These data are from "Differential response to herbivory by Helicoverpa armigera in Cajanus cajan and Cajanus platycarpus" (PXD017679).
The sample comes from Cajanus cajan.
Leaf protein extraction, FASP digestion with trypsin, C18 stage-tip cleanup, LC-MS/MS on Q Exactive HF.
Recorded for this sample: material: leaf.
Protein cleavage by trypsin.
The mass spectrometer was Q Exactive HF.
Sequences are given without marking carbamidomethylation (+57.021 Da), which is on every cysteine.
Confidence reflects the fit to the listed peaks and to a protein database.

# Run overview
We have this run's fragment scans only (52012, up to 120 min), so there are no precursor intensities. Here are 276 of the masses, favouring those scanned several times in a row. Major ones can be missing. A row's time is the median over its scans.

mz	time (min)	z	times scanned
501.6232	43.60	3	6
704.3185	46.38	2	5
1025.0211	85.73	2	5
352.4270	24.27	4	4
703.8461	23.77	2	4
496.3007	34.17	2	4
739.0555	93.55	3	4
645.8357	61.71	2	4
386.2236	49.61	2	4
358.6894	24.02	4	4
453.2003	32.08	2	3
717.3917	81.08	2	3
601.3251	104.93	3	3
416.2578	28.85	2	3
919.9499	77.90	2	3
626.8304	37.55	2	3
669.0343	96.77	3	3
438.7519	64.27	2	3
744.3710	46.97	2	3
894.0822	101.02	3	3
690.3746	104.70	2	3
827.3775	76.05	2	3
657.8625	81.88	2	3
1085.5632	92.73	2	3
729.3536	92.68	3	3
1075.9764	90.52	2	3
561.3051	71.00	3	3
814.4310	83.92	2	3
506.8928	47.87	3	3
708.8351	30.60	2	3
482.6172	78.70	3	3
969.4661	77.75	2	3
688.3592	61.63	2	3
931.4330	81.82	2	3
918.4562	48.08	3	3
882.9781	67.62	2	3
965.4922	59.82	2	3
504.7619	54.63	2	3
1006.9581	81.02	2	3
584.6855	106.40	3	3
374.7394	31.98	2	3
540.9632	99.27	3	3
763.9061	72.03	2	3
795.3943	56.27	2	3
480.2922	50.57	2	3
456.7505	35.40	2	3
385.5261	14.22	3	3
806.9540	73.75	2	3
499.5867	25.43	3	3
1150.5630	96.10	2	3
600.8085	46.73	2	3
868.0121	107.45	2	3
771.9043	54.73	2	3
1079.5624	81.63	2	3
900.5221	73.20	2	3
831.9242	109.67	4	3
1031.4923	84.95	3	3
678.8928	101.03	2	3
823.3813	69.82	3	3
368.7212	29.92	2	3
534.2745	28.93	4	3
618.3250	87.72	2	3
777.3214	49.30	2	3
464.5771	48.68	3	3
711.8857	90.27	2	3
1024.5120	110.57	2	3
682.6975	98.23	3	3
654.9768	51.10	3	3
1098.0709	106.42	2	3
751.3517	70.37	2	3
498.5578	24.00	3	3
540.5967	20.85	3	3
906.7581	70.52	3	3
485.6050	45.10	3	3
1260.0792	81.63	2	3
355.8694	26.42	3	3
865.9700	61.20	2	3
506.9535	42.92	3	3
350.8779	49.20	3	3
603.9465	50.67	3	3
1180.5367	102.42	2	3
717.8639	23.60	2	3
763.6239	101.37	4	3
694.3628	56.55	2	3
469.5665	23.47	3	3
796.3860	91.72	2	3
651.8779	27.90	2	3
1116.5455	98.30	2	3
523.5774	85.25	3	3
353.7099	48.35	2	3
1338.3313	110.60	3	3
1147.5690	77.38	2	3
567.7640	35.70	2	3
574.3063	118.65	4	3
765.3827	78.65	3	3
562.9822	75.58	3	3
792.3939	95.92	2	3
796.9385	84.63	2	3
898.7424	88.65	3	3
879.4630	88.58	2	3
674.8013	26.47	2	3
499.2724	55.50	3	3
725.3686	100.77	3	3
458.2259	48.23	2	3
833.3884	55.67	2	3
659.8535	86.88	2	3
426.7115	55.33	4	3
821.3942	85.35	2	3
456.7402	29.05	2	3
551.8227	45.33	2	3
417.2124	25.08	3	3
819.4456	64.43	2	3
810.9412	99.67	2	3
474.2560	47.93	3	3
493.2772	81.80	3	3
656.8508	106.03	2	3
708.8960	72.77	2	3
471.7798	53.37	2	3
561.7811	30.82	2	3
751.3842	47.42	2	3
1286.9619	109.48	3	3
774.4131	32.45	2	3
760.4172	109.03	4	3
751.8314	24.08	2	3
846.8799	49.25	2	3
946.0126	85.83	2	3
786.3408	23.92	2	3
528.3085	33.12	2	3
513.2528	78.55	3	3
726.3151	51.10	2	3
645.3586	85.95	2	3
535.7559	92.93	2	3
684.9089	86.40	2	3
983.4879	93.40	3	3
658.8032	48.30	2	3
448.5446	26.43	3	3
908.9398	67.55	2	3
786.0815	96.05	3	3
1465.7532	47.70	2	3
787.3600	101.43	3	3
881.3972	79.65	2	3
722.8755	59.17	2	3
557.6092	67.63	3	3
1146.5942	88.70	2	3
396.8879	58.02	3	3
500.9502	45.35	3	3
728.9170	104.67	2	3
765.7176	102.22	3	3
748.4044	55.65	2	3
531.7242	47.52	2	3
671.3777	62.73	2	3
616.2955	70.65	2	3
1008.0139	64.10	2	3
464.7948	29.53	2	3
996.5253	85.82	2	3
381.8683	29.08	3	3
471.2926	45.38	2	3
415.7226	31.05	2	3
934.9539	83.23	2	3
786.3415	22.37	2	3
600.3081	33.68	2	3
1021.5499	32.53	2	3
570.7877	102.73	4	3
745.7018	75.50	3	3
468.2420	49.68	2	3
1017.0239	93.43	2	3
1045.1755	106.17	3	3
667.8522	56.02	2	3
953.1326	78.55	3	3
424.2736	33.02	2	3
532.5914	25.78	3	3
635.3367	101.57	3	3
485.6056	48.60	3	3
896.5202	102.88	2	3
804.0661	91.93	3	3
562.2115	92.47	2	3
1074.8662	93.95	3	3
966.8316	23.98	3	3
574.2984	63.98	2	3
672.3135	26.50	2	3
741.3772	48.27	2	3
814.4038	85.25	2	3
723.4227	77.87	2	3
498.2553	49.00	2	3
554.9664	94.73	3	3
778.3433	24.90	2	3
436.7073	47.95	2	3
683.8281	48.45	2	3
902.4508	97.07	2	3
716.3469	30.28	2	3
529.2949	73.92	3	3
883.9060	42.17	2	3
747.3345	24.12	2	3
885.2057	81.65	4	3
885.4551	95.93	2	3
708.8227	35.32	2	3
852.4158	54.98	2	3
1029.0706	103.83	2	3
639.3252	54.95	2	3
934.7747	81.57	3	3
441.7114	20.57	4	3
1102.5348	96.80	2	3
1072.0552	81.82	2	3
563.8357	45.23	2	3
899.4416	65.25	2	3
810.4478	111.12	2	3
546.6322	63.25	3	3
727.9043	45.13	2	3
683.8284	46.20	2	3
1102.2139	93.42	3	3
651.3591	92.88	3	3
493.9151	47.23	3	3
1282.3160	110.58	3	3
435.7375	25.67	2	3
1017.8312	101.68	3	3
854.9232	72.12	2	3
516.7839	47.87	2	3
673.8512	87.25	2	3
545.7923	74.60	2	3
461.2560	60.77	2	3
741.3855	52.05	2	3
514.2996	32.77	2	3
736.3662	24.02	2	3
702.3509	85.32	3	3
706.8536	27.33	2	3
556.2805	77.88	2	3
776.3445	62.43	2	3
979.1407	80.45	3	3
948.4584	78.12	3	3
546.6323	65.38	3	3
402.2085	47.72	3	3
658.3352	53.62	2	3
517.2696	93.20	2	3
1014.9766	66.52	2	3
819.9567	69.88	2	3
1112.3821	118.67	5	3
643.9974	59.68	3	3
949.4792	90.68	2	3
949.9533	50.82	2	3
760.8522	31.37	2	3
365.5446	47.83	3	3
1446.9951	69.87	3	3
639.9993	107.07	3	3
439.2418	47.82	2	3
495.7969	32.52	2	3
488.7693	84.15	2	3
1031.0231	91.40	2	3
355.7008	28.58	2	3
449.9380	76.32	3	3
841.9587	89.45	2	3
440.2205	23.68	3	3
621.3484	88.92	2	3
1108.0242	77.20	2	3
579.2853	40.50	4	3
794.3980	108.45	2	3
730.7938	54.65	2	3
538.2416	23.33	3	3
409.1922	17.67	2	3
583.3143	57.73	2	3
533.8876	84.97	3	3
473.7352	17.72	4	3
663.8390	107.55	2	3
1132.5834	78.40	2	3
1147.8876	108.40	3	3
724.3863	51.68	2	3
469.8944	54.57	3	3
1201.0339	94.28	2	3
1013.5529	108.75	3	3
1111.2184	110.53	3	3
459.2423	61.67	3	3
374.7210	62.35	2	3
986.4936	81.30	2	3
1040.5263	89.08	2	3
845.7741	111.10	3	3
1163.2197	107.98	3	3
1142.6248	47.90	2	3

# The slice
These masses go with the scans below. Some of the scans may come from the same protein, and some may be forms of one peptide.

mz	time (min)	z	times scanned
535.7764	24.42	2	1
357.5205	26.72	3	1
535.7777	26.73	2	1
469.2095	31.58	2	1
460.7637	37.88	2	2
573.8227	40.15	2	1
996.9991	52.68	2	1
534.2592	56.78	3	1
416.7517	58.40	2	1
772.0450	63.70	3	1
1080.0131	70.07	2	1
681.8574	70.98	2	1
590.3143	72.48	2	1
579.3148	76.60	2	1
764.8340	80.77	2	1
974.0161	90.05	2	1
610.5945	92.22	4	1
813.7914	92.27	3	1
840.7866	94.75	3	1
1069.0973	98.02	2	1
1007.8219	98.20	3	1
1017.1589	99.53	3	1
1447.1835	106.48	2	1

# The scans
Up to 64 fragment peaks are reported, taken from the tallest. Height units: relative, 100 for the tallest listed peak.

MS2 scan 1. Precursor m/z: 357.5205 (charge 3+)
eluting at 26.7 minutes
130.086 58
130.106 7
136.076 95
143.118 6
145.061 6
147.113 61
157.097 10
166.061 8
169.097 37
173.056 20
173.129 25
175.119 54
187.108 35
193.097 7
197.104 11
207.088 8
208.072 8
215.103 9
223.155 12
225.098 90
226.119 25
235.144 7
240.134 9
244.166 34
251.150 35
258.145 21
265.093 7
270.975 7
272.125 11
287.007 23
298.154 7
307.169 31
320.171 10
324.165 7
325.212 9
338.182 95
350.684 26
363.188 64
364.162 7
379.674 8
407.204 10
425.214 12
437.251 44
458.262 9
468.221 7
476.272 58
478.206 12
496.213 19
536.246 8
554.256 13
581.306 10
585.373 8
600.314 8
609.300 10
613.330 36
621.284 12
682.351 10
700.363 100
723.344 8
Fragment matches: 700.363 is y6; 338.182 is SHL internal; 363.188 is y3; 147.113 is y1; 130.086 is y1-NH3; 476.272 is y4; 437.251 is VSHL internal; 613.330 is y5; 187.108 is a2; 307.169 is y5++; 350.684 is y6++; 258.145 is y2-H2O; 425.214 is SHLS internal; 272.125 is b3; 320.171 is SHL-H2O internal; 682.351 is y6-H2O; 215.103 is b2; 458.262 is y4-H2O; 324.165 is VSH internal
Peptide call: VDGVSHLSEK
Chance of being right: 99%
Protein: phosphoribosylformylglycinamidine synthase (KK1_045178, A0A151QUH5)

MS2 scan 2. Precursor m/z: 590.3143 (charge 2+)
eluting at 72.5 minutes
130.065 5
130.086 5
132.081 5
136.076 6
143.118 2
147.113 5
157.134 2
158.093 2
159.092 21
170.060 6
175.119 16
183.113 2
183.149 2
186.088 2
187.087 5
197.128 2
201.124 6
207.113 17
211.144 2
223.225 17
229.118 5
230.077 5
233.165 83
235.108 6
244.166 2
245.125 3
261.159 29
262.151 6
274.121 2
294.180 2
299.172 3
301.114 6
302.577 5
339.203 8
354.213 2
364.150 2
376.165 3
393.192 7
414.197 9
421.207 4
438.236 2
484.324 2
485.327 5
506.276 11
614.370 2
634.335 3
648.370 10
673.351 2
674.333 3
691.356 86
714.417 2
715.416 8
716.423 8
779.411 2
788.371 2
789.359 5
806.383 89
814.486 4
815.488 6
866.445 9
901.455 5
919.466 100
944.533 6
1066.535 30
Fragment matches: 919.466 is y8; 806.383 is y7; 691.356 is y6; 233.165 is a2; 1066.535 is y9; 261.159 is b2; 175.119 is y1; 506.276 is y4; 414.197 is IDGQ internal; 393.192 is y3; 262.151 is y2; 301.114 is DGQ internal; 201.124 is ID-CO internal; 789.359 is y7-NH3; 229.118 is ID internal; 901.455 is b8-NH3; 376.165 is y3-NH3; 634.335 is y5; 245.125 is y2-NH3; 674.333 is y6-NH3; 299.172 is GQL internal; 788.371 is y7-H2O; 186.088 is GQ internal; 158.093 is y1-NH3; 673.351 is y6-H2O
Peptide call: IFIDGQLMSR
Chance of being right: 99%
Protein: phosphoribosylformylglycinamidine synthase (KK1_045178, A0A151QUH5)

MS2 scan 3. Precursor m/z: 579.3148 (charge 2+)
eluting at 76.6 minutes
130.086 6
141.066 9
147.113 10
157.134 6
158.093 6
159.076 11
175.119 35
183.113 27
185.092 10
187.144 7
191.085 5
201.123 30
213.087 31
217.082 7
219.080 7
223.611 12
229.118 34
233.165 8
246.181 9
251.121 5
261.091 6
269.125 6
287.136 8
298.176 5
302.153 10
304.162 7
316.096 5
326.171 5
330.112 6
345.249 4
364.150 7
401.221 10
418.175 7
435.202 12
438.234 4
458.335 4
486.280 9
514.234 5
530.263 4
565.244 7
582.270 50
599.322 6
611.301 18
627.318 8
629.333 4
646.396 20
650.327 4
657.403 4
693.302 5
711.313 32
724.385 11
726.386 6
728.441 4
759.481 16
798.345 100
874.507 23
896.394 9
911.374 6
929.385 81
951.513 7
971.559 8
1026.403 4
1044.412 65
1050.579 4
Fragment matches: 874.507 is y8; 646.396 is y6; 759.481 is y7; 159.076 is a2; 147.113 is y1; 486.280 is y9++; 246.181 is y2; 971.559 is y9; 130.086 is y1-NH3; 458.335 is y4; 345.249 is y3
Peptide call: GEPDIGMLVVK
Chance of being right: 90%
Protein: phosphoribosylformylglycinamidine synthase (KK1_045178, A0A151QUH5)
Further peaks fit a co-eluting peptide: LDMSEFMER [z=2] - 175.119 is y1; 229.118 is b2; 304.162 is y2; 435.202 is y3; 582.270 is y4; 711.313 is y5; 798.345 is y6; 929.385 is y7; 1044.412 is y8

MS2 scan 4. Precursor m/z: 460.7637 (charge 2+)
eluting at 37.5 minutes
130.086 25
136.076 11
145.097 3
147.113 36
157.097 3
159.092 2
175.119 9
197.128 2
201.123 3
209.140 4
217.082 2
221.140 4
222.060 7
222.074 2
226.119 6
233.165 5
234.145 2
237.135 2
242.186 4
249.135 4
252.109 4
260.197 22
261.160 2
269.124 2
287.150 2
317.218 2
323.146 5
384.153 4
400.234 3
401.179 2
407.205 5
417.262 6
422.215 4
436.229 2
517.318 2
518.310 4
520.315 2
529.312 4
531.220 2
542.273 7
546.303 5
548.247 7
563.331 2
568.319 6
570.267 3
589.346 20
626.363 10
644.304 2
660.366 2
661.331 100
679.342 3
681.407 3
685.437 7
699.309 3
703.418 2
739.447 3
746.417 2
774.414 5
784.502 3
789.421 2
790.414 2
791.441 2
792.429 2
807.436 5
Fragment matches: 661.331 is b5; 147.113 is y1; 130.086 is y1-NH3; 260.197 is y2; 548.247 is FRED internal; 417.262 is b3; 807.436 is y6; 774.414 is b6; 233.165 is a2; 546.303 is b4; 518.310 is a4; 242.186 is y2-H2O; 400.234 is b3-NH3; 790.414 is y6-NH3; 644.304 is b5-NH3; 261.160 is b2; 746.417 is a6; 660.366 is y5; 789.421 is y6-H2O; 401.179 is RED internal
Peptide call: LFREDIK
Chance of being right: 99%
Protein: phosphoribosylformylglycinamidine synthase (KK1_045178, A0A151QUH5)

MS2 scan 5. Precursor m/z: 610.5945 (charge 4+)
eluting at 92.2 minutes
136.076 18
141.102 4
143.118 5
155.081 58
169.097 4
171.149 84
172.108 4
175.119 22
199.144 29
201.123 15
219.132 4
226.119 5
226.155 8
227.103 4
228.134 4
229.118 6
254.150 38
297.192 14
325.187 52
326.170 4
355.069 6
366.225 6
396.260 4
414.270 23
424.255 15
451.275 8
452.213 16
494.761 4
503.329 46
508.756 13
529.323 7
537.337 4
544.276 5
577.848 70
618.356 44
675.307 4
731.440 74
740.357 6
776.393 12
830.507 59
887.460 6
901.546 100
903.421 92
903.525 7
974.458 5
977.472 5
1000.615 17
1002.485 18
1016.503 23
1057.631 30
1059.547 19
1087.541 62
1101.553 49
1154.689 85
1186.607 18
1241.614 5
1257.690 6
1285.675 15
Fragment matches: 901.546 is y8; 1154.689 is y11; 171.149 is a2; 731.440 is y6; 577.848 is y11++; 830.507 is y7; 155.081 is PG internal; 325.187 is APGV internal; 1101.553 is b9; 503.329 is y4; 618.356 is y5; 254.150 is PGV internal; 1057.631 is y10; 199.144 is b2; 175.119 is y1; 136.076 is imm(Y); 1000.615 is y9; 424.255 is PGVAV internal; 1285.675 is b11; 201.123 is SL internal; 776.393 is b6; 451.275 is y8++; 529.323 is y10++; 229.118 is LD internal; 1257.690 is a11; 366.225 is y6++; 226.119 is APG internal; 537.337 is PGVAVI internal; 228.134 is GVA internal; 141.102 is AP-CO internal; 227.103 is EP internal; 169.097 is AP internal; 326.170 is PLD internal
Peptide call: VVYEREPLDLAPGVAVIDSLKR
Chance of being right: 99%
Protein: phosphoribosylformylglycinamidine synthase (KK1_045178, A0A151QUH5)

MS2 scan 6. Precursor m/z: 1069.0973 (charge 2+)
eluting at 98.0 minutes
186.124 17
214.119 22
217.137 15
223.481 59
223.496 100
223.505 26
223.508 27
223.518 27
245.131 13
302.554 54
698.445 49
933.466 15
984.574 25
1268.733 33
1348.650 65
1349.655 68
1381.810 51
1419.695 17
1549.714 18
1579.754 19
Fragment matches: 1381.810 is y13; 698.445 is y6; 1268.733 is y12; 984.574 is y9; 214.119 is b2; 186.124 is a2
Peptide call: NVGVSAEVIGQVTANPLIEVK
Chance of being right: 90%
Protein: phosphoribosylformylglycinamidine synthase (KK1_045178, A0A151QUH5)

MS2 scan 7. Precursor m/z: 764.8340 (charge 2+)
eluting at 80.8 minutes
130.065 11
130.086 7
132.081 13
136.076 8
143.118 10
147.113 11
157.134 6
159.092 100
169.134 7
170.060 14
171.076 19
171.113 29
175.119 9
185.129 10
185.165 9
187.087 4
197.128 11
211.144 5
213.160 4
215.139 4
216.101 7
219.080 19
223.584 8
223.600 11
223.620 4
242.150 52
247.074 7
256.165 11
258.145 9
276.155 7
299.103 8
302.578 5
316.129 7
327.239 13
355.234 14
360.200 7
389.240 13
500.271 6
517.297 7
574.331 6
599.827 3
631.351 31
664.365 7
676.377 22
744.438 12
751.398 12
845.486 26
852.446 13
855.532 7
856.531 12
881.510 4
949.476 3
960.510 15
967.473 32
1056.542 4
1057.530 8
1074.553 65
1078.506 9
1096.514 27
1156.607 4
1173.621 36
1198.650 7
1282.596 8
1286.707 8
Fragment matches: 159.092 is imm(W); 967.473 is y8; 1096.514 is y9; 219.080 is a2; 852.446 is y7; 389.240 is y3; 751.398 is y6; 147.113 is y1; 258.145 is y2-H2O; 1078.506 is y9-H2O; 1282.596 is y10; 664.365 is y5; 517.297 is y4; 130.086 is y1-NH3; 247.074 is b2; 276.155 is y2; 500.271 is y4-NH3
Peptide call: DMWEDTSFQLEK
Chance of being right: 99%
Protein: phosphoribosylformylglycinamidine synthase (KK1_045178, A0A151QUH5)
Further peaks fit a co-eluting peptide: VAALVNDTIGTLAGGR [z=2] - 171.113 is b2; 175.119 is y1; 242.150 is b3; 355.234 is b4; 360.200 is y4; 574.331 is y6; 631.351 is y7; 744.438 is y8; 845.486 is y9; 960.510 is y10; 1074.553 is y11; 1173.621 is y12; 1286.707 is y13

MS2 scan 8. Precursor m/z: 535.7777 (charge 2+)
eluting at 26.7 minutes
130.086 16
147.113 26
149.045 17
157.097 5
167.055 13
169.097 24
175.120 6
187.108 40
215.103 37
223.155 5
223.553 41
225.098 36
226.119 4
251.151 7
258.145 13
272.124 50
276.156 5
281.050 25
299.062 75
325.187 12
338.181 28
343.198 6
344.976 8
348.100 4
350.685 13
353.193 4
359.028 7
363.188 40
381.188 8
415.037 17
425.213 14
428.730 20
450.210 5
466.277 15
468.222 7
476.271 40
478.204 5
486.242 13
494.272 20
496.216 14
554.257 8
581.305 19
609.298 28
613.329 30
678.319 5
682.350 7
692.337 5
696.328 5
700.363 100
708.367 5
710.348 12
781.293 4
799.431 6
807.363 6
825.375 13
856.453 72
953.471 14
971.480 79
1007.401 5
Same neutral mass as scan 1, in a different charge state and at about the same time. The peaks in common include scan 1's b2, b3, y1, y3, y4, y5, y6 and y6++.
Fragment matches: 700.363 is y6; 971.480 is y9; 856.453 is y8; 272.124 is b3; 187.108 is a2; 476.271 is y4; 363.188 is y3; 215.103 is b2; 225.098 is SH internal; 613.329 is y5; 338.181 is SHL internal; 147.113 is y1; 428.730 is y8++; 130.086 is y1-NH3; 425.213 is SHLS internal; 953.471 is y9-H2O; 486.242 is y9++; 258.145 is y2-H2O; 350.685 is y6++; 381.188 is GVSH internal; 251.151 is HL internal; 682.350 is y6-H2O; 799.431 is y7; 157.097 is GV internal; 223.155 is HL-CO internal; 708.367 is b7; 276.156 is y2
Peptide call: VDGVSHLSEK
Chance of being right: 99%
Protein: phosphoribosylformylglycinamidine synthase (KK1_045178, A0A151QUH5)

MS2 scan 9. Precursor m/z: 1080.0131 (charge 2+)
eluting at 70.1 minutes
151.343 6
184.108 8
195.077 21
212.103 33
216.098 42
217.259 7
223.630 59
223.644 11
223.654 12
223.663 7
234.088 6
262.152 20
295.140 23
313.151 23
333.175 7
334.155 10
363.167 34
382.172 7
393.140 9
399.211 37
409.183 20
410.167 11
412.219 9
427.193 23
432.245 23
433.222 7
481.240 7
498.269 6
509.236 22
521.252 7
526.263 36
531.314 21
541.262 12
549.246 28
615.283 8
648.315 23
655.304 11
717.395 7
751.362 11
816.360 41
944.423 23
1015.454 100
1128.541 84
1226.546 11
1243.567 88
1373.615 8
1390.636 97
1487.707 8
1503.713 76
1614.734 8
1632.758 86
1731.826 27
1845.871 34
Fragment matches: 1015.454 is y9; 1390.636 is y12; 1243.567 is y11; 1632.758 is y14; 1128.541 is y10; 1503.713 is y13; 216.098 is TN internal; 816.360 is y7; 399.211 is y3; 526.263 is b5; 1845.871 is y16; 212.103 is b2; 1731.826 is y15; 427.193 is b4; 944.423 is y8; 313.151 is b3; 295.140 is b3-H2O; 509.236 is b5-NH3; 195.077 is b2-NH3; 409.183 is b4-H2O; 262.152 is y2; 541.262 is PTNVE internal; 751.362 is b7-NH3; 410.167 is b4-NH3; 655.304 is b6; 1226.546 is y11-NH3; 412.219 is PTNV internal; 184.108 is a2; 615.283 is y5; 1373.615 is y12-NH3; 498.269 is a5
Peptide call: NPTNVELFDIAQSNSEHSR selected as M+1
Chance of being right: 99%
Protein: phosphoribosylformylglycinamidine synthase (KK1_045178, A0A151QUH5)

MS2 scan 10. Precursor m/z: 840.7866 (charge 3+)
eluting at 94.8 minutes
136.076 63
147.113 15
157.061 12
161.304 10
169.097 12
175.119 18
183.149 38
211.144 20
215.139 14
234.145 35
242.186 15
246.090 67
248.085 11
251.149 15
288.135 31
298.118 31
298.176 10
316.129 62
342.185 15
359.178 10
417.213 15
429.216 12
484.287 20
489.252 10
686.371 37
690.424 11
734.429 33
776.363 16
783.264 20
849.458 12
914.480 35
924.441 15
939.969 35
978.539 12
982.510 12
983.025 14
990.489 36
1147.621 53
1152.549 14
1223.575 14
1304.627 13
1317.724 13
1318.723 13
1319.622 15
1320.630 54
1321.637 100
Fragment matches: 316.129 is b2; 1147.621 is y10; 686.371 is y13-NH3++; 234.145 is y2; 734.429 is y6; 288.135 is a2; 298.118 is b2-H2O; 484.287 is y4; 147.113 is y1; 342.185 is PIM internal; 1318.723 is y12 13C; 1317.724 is y12; 429.216 is b3; 849.458 is y7; 489.252 is PIMF internal
Peptide call: EWLKPIMFSAGIGQIDHLHISK
Chance of being right: 90%
Protein: phosphoribosylformylglycinamidine synthase (KK1_045178, A0A151QUH5)

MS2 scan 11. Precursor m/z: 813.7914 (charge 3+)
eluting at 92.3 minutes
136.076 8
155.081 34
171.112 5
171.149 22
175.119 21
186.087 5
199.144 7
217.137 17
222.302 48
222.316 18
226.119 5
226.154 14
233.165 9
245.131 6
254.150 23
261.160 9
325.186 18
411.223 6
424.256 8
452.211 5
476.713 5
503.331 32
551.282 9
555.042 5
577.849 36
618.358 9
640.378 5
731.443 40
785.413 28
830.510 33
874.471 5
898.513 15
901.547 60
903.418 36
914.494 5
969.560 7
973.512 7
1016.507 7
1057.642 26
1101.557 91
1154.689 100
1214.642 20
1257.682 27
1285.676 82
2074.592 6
Same neutral mass as scan 5, in a different charge state and at about the same time. Shared peaks include scan 5's y4, y5, y6, y7, y8, y10, y11 and y11++.
Fragment matches: 1154.689 is y11; 1101.557 is b9; 1285.676 is b11; 901.547 is y8; 731.443 is y6; 577.849 is y11++; 155.081 is PG internal; 830.510 is y7; 503.331 is y4; 1257.682 is a11; 1057.642 is y10; 254.150 is PGV internal; 171.149 is a2; 175.119 is y1; 1214.642 is b10; 325.186 is APGV internal; 618.358 is y5; 551.282 is b9++; 424.256 is PGVAV internal; 136.076 is imm(Y); 199.144 is b2; 171.112 is VA internal; 226.119 is APG internal
Peptide call: VVYEREPLDLAPGVAVIDSLKR
Chance of being right: 99%
Protein: phosphoribosylformylglycinamidine synthase (KK1_045178, A0A151QUH5)

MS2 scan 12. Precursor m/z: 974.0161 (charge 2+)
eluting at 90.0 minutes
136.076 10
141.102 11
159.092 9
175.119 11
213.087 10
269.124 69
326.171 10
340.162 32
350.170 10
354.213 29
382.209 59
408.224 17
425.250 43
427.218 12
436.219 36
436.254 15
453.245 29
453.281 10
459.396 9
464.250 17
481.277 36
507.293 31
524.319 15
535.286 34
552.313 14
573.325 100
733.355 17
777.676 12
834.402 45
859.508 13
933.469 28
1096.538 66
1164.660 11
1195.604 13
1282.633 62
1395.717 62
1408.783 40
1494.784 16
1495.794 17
Fragment matches: 573.325 is y5; 269.124 is PGN internal; 1096.538 is y9; 1282.633 is y11; 1395.717 is y12; 382.209 is PGNL internal; 834.402 is y7; 425.250 is a5; 436.219 is b5-NH3; 481.277 is PGNLV internal; 535.286 is b6-NH3; 340.162 is b4; 453.245 is b5; 933.469 is y8; 733.355 is y6; 1495.794 is y13 13C; 1494.784 is y13; 524.319 is a6; 552.313 is b6; 1195.604 is y10; 427.218 is PDIT internal; 141.102 is a2; 213.087 is PD internal; 350.170 is SVY internal; 136.076 is imm(Y); 326.171 is PDI internal
Peptide call: APGNLVISVYVTCPDITK
Chance of being right: 99%
Protein: phosphoribosylformylglycinamidine synthase (KK1_045178, A0A151QUH5)

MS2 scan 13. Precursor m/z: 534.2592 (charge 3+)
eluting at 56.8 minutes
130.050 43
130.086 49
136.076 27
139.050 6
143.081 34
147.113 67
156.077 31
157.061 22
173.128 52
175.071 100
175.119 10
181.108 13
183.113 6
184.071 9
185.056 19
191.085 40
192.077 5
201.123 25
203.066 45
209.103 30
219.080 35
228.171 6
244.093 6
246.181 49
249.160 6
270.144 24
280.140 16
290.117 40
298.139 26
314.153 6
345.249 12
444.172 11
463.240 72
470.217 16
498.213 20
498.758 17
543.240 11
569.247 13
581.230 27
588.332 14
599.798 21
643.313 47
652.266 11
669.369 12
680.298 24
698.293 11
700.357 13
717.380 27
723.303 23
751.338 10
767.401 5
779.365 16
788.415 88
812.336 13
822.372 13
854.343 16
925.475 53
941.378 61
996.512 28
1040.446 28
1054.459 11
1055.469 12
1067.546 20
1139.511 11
Fragment matches: 175.071 is a2; 788.415 is y7; 463.240 is y8++; 147.113 is y1; 925.475 is y8; 173.128 is y3++; 246.181 is y2; 130.086 is y1-NH3; 643.313 is y12++; 203.066 is b2; 191.085 is SM-CO internal; 290.117 is SMA internal; 219.080 is SM internal; 143.081 is AA internal; 209.103 is AH internal; 996.512 is y9; 717.380 is y6; 298.139 is b3-H2O; 201.123 is SL internal; 599.798 is y11++; 1067.546 is y10; 498.213 is b10-H2O++; 185.056 is b2-H2O; 498.758 is y9++; 280.140 is AAH internal; 588.332 is y5; 181.108 is AH-CO internal; 700.357 is y6-NH3; 345.249 is y3; 444.172 is AENE internal; 183.113 is SL-H2O internal; 228.171 is y2-H2O; 244.093 is EN internal
Peptide call: DSLSMAAHAENEVVK
Chance of being right: 99%
Protein: phosphoribosylformylglycinamidine synthase (KK1_045178, A0A151QUH5)

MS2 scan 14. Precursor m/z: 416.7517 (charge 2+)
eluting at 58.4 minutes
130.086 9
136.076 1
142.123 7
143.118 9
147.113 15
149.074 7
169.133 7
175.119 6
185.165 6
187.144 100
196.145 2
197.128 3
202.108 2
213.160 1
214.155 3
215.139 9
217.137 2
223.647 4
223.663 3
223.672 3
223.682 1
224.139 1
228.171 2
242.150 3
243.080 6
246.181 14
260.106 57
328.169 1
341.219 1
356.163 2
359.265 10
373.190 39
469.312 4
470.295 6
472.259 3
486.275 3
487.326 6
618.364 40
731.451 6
Fragment matches: 187.144 is a2; 260.106 is MQ internal; 618.364 is y5; 373.190 is LMQ internal; 147.113 is y1; 246.181 is y2; 359.265 is y3; 130.086 is y1-NH3; 215.139 is b2; 470.295 is y4-NH3; 487.326 is y4; 731.451 is y6; 185.165 is IV-CO internal; 469.312 is y4-H2O; 472.259 is MQIV internal; 197.128 is b2-H2O; 214.155 is QI-CO internal; 486.275 is LMQI internal; 242.150 is QI internal; 228.171 is y2-H2O; 341.219 is QIV internal; 213.160 is IV internal; 328.169 is b3-H2O
Peptide call: TLMQIVK
Chance of being right: 99%
Protein: phosphoribosylformylglycinamidine synthase (KK1_045178, A0A151QUH5)

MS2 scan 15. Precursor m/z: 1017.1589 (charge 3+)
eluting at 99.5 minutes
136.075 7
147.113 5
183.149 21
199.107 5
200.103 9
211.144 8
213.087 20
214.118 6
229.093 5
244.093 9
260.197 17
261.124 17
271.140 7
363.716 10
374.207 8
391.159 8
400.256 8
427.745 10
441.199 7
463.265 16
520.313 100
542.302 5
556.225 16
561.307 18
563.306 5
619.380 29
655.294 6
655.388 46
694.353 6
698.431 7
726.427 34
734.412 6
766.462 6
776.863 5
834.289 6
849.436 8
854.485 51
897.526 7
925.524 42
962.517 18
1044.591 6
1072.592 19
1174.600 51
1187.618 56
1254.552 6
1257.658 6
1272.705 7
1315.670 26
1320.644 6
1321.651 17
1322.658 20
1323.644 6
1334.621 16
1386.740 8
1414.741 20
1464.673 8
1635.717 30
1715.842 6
Fragment matches: 520.313 is y4; 1187.618 is b12; 1174.600 is y10; 854.485 is b9; 655.388 is b7; 925.524 is b10; 726.427 is b8; 1635.717 is y14; 619.380 is y5; 1315.670 is b13; 213.087 is PD internal; 1414.741 is b14; 1072.592 is b11; 962.517 is y8; 260.197 is y2; 261.124 is PY internal; 463.265 is b10++; 1334.621 is y11; 556.225 is PDLDD internal; 427.745 is b9++; 363.716 is b8++; 244.093 is DQ internal; 200.103 is AQ internal; 391.159 is FDQ internal; 849.436 is y7; 374.207 is PYL internal; 136.075 is imm(Y); 441.199 is PDLD internal; 698.431 is a8; 271.140 is AQA internal; 897.526 is a10; 734.412 is y6; 1044.591 is a11; 1715.842 is b17; 655.294 is PDLDDV internal; 542.302 is b6; 147.113 is y1
Peptide call: RLGGSALAQAFDQVGDECPDLDDVPYLK
Chance of being right: 99%
Protein: phosphoribosylformylglycinamidine synthase (KK1_045178, A0A151QUH5)

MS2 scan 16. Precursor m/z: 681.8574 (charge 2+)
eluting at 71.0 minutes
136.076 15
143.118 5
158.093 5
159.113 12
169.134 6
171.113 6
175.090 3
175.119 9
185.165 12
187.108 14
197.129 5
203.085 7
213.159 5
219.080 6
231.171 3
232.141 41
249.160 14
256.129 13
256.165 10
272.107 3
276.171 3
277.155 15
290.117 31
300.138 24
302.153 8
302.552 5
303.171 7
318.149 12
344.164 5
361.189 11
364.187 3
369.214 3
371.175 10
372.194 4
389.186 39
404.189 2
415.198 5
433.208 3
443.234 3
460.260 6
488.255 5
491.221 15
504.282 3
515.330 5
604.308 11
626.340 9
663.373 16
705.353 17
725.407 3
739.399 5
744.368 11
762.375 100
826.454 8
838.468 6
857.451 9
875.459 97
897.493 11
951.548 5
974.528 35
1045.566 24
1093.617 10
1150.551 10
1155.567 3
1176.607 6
Fragment matches: 762.375 is y8; 875.459 is y9; 232.141 is y2; 389.186 is b4; 974.528 is y10; 290.117 is SMA internal; 1045.566 is y11; 300.138 is b3-H2O; 705.353 is y7; 491.221 is y5; 187.108 is b2; 159.113 is a2; 185.165 is VI-CO internal; 318.149 is b3; 744.368 is y8-H2O; 604.308 is y6; 361.189 is a4; 371.175 is b4-H2O; 857.451 is y9-H2O; 175.119 is y1; 302.153 is MAV internal; 203.085 is MA internal; 171.113 is AV internal; 219.080 is SM internal; 1176.607 is y12; 460.260 is a5; 488.255 is b5; 143.118 is AV-CO internal; 213.159 is VI internal; 158.093 is y1-NH3; 272.107 is SMA-H2O internal; 175.090 is MA-CO internal; 404.189 is y4
Peptide call: VSMAVIGTISGDGR
Chance of being right: 99%
Protein: phosphoribosylformylglycinamidine synthase (KK1_045178, A0A151QUH5)
Further peaks fit a co-eluting peptide: VPDKADLVIPVATVSGVHAR [z=3] - 197.129 is b2; 626.340 is y6; 725.407 is y7; 739.399 is b7; 826.454 is y8; 838.468 is b8; 897.493 is y9; 951.548 is b9; 1093.617 is y11

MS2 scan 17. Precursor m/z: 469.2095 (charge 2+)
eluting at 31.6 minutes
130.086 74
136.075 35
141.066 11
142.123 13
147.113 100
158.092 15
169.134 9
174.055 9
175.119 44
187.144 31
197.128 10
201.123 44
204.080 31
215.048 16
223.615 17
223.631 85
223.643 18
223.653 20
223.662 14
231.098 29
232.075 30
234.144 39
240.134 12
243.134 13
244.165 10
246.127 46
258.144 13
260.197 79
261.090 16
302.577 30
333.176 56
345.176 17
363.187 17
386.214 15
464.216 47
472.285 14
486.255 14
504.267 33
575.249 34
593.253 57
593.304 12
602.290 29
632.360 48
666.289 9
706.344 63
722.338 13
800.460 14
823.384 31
Fragment matches: 147.113 is y1; 130.086 is y1-NH3; 706.344 is y6; 593.253 is y5; 333.176 is y3; 464.216 is y4; 575.249 is y5-H2O; 204.080 is a2; 232.075 is b2; 258.144 is y2-H2O
Peptide call: ACIEMGEK
Chance of being right: 99%
Protein: phosphoribosylformylglycinamidine synthase (KK1_045178, A0A151QUH5)

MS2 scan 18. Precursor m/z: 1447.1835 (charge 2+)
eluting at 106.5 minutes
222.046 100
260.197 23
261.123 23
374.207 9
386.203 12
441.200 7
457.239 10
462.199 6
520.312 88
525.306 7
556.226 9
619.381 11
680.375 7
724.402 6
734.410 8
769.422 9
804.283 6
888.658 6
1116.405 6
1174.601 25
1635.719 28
Compared with scan 15, the neutral mass is about 156.10 Da lighter. The peaks in common include that scan's y2, y4, y5, y6, y10 and y14. Moved by the same mass: that scan's b6 to 386.203 (b5 here), b10 to 769.422 (b9 here).
Fragment matches: 520.312 is y4; 1635.719 is y14; 1174.601 is y10; 260.197 is y2; 261.123 is PY internal; 386.203 is b5; 619.381 is y5; 556.226 is PDLDD internal; 374.207 is PYL internal; 769.422 is b9; 734.410 is y6; 441.200 is PDLD internal; 680.375 is b8-H2O; 462.199 is QAFD internal
Peptide call: LGGSALAQAFDQVGDECPDLDDVPYLK
Chance of being right: 90%
Protein: phosphoribosylformylglycinamidine synthase (KK1_045178, A0A151QUH5)

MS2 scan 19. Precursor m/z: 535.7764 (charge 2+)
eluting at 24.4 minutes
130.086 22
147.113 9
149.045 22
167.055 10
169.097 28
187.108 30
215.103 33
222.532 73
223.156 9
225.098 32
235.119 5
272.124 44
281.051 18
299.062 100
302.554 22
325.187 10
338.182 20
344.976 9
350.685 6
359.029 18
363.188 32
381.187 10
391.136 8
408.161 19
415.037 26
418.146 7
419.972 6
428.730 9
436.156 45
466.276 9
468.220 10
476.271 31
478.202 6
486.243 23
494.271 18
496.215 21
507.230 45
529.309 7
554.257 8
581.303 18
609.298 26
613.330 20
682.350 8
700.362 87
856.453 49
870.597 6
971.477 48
The same neutral mass as scan 1, at another charge, but 2 min earlier. The peaks in common include that scan's b2, b3, y1, y3, y4, y5, y6 and y6++.
Fragment matches: 700.362 is y6; 856.453 is y8; 971.477 is y9; 272.124 is b3; 215.103 is b2; 363.188 is y3; 225.098 is SH internal; 476.271 is y4; 187.108 is a2; 486.243 is y9++; 130.086 is y1-NH3; 338.182 is SHL internal; 613.330 is y5; 381.187 is GVSH internal; 147.113 is y1; 428.730 is y8++; 682.350 is y6-H2O; 350.685 is y6++
Peptide call: VDGVSHLSEK
Chance of being right: 99%
Protein: phosphoribosylformylglycinamidine synthase (KK1_045178, A0A151QUH5)

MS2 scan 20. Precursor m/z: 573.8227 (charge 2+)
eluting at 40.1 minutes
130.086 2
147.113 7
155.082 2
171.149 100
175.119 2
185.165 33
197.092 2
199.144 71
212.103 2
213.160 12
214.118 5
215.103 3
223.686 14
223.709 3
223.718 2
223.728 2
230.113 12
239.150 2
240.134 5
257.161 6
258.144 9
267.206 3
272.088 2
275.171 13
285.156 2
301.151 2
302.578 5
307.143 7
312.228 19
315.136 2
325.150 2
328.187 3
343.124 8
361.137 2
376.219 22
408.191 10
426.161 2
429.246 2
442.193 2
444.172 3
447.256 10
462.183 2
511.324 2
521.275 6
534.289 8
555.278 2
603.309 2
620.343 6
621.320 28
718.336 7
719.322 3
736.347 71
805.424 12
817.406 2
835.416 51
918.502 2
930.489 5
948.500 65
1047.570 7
Fragment matches: 171.149 is a2; 199.144 is b2; 736.347 is y7; 948.500 is y9; 835.416 is y8; 185.165 is VL-CO internal; 621.320 is y6; 376.219 is y3; 312.228 is b3; 275.171 is y2; 230.113 is TQ internal; 213.160 is VL internal; 447.256 is y4; 258.144 is y2-NH3; 534.289 is y5; 718.336 is y7-H2O; 147.113 is y1; 1047.570 is y10; 257.161 is y2-H2O; 930.489 is y9-H2O; 328.187 is LVD internal; 215.103 is VD internal; 719.322 is y7-NH3; 429.246 is y4-H2O; 130.086 is y1-NH3; 603.309 is y6-H2O; 817.406 is y8-H2O; 361.137 is DSSA internal; 212.103 is TQ-H2O internal; 301.151 is ATQ internal
Peptide call: VVLVDSSATQK
Chance of being right: 99%
Protein: phosphoribosylformylglycinamidine synthase (KK1_045178, A0A151QUH5)

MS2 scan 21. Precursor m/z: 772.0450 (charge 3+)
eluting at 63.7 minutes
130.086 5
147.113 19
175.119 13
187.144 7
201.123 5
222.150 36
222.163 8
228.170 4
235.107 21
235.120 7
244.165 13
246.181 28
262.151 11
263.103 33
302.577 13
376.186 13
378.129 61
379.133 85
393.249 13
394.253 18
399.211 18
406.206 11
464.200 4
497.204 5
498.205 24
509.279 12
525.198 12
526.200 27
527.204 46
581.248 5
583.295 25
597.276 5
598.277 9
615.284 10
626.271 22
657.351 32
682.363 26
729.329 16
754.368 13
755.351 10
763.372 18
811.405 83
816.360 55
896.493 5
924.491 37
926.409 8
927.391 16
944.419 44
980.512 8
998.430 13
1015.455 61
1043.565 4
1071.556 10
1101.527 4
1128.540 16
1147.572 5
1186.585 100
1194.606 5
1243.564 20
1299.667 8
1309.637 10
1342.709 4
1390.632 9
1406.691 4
Fragment matches: 1186.585 is b10; 811.405 is b7; 1015.455 is y9; 816.360 is y7; 944.419 is y8; 924.491 is b8; 263.103 is FD internal; 682.363 is b6; 583.295 is b5; 235.107 is FD-CO internal; 1243.564 is y11; 399.211 is y3; 927.391 is y8-NH3; 729.329 is y6; 1128.540 is y10; 175.119 is y1; 376.186 is LFD internal; 998.430 is y9-NH3; 406.206 is b7++; 262.151 is y2; 1071.556 is b9; 615.284 is y5; 1390.632 is y12; 926.409 is y8-H2O; 1299.667 is b11; 896.493 is a8; 597.276 is y5-H2O; 1043.565 is a9; 464.200 is y8-NH3++
Peptide call: RNPTNVELFDIAQSNSEHSR
Chance of being right: 99%
Protein: phosphoribosylformylglycinamidine synthase (KK1_045178, A0A151QUH5)

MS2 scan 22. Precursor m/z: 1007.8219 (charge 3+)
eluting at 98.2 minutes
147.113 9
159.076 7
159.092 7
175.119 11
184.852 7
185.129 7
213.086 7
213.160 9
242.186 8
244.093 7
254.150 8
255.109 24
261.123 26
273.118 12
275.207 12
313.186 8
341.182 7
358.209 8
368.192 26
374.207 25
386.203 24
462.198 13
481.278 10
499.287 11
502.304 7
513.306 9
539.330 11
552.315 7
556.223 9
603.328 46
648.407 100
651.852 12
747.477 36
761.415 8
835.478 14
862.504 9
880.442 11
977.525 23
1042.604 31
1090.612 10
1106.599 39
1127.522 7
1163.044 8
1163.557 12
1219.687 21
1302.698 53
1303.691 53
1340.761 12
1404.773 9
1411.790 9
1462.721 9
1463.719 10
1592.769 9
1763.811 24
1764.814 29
Relative to scan 18, the neutral mass is about 128.09 Da heavier. The peaks in common include that scan's b5. Moved by the same mass: scan 18's y4 to 648.407 (y5 here), y5 to 747.477 (y6 here), y6 to 862.504 (y7 here), y10 to 1302.698 (y11 here), y14 to 1763.811 (y15 here).
Fragment matches: 648.407 is y5; 1303.691 is y11 13C; 1302.698 is y11; 603.328 is y10++; 747.477 is y6; 1764.814 is y15 13C; 368.192 is b5-H2O; 261.123 is PY internal; 374.207 is PYL internal; 386.203 is b5; 1763.811 is y15; 977.525 is y8; 462.198 is QAFD internal; 651.852 is y11++; 273.118 is GGSA internal; 275.207 is y2; 499.287 is b6; 481.278 is b6-H2O; 1090.612 is y9; 1463.719 is y12 13C; 147.113 is y1; 1462.721 is y12; 556.223 is PDLDD internal; 862.504 is y7; 242.186 is LK internal; 358.209 is a5; 313.186 is LAQ internal; 502.304 is PYLK internal; 244.093 is DQ internal; 159.076 is SA internal; 213.086 is PD internal; 552.315 is b7-H2O; 185.129 is AL internal
Peptide call: LGGSALAQAFDQVGDECPDLDDVPYLKK
Chance of being right: 90%
Protein: phosphoribosylformylglycinamidine synthase (KK1_045178, A0A151QUH5)

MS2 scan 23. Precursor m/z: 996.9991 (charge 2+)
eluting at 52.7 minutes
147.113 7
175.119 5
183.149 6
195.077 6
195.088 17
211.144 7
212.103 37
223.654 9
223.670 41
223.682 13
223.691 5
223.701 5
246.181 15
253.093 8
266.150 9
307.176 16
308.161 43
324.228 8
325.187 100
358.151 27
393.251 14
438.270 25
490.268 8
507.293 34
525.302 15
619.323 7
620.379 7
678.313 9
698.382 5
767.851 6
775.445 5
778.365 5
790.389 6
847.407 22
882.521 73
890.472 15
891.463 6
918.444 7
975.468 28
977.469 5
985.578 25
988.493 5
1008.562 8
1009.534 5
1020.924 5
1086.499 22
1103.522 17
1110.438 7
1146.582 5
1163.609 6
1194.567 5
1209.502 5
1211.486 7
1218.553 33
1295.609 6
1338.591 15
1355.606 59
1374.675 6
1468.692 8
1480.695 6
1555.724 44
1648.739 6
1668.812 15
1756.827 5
Fragment matches: 325.187 is b3; 1355.606 is y13; 1555.724 is y15; 308.161 is b3-NH3; 212.103 is b2; 507.293 is b5-H2O; 1218.553 is y12; 975.468 is y10; 438.270 is b4; 847.407 is y8; 1086.499 is y11-NH3; 1103.522 is y11; 307.176 is b3-H2O; 525.302 is b5; 246.181 is y2; 1338.591 is y13-NH3; 890.472 is b8; 1668.812 is y16; 678.313 is y13++; 1468.692 is y14; 324.228 is PII internal; 253.093 is HD internal; 918.444 is y9; 211.144 is PI internal; 147.113 is y1; 620.379 is b6-H2O; 619.323 is y5; 767.851 is b15++; 790.389 is y7; 183.149 is PI-CO internal; 195.077 is b2-NH3; 1648.739 is b16; 1374.675 is b14; 775.445 is b7; 778.365 is y15++; 1146.582 is b11; 988.493 is parent-NH3++
Peptide call: NPIISIHDQGAGGNCNVVK
Chance of being right: 99%
Protein: phosphoribosylformylglycinamidine synthase (KK1_045178, A0A151QUH5)

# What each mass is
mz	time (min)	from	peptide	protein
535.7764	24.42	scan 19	VDGVSHLSEK	phosphoribosylformylglycinamidine synthase (A0A151QUH5)
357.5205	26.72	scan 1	VDGVSHLSEK	phosphoribosylformylglycinamidine synthase (A0A151QUH5)
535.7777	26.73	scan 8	VDGVSHLSEK	phosphoribosylformylglycinamidine synthase (A0A151QUH5)
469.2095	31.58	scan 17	ACIEMGEK	phosphoribosylformylglycinamidine synthase (A0A151QUH5)
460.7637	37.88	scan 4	LFREDIK	phosphoribosylformylglycinamidine synthase (A0A151QUH5)
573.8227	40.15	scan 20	VVLVDSSATQK	phosphoribosylformylglycinamidine synthase (A0A151QUH5)
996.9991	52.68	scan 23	NPIISIHDQGAGGNCNVVK	phosphoribosylformylglycinamidine synthase (A0A151QUH5)
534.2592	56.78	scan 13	DSLSMAAHAENEVVK	phosphoribosylformylglycinamidine synthase (A0A151QUH5)
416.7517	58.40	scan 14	TLMQIVK	phosphoribosylformylglycinamidine synthase (A0A151QUH5)
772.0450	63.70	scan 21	RNPTNVELFDIAQSNSEHSR	phosphoribosylformylglycinamidine synthase (A0A151QUH5)
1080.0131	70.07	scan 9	NPTNVELFDIAQSNSEHSR selected as M+1	phosphoribosylformylglycinamidine synthase (A0A151QUH5)
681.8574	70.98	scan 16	VSMAVIGTISGDGR	phosphoribosylformylglycinamidine synthase (A0A151QUH5)
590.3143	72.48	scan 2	IFIDGQLMSR	phosphoribosylformylglycinamidine synthase (A0A151QUH5)
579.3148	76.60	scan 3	GEPDIGMLVVK	phosphoribosylformylglycinamidine synthase (A0A151QUH5)
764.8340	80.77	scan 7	DMWEDTSFQLEK	phosphoribosylformylglycinamidine synthase (A0A151QUH5)
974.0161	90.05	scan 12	APGNLVISVYVTCPDITK	phosphoribosylformylglycinamidine synthase (A0A151QUH5)
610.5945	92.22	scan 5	VVYEREPLDLAPGVAVIDSLKR	phosphoribosylformylglycinamidine synthase (A0A151QUH5)
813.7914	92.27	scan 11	VVYEREPLDLAPGVAVIDSLKR	phosphoribosylformylglycinamidine synthase (A0A151QUH5)
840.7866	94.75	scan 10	EWLKPIMFSAGIGQIDHLHISK	phosphoribosylformylglycinamidine synthase (A0A151QUH5)
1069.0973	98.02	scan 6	NVGVSAEVIGQVTANPLIEVK	phosphoribosylformylglycinamidine synthase (A0A151QUH5)
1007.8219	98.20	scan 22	LGGSALAQAFDQVGDECPDLDDVPYLKK	phosphoribosylformylglycinamidine synthase (A0A151QUH5)
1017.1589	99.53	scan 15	RLGGSALAQAFDQVGDECPDLDDVPYLK	phosphoribosylformylglycinamidine synthase (A0A151QUH5)
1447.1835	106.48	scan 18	LGGSALAQAFDQVGDECPDLDDVPYLK	phosphoribosylformylglycinamidine synthase (A0A151QUH5)

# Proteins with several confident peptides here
- Scans 1, 2, 3, 4, 5, 6, 7, 8, 9, 10, 11, 12, 13, 14, 15, 16, 17, 18, 19, 20, 21, 22 and 23: 20 peptides of phosphoribosylformylglycinamidine synthase (KK1_045178, A0A151QUH5). These scans cover residues 291-317, 325-341, 475-507, 556-582, 607-631, 665-686, 823-855, 880-908, 988-1018 and 1024-1035 of its 1188 residues.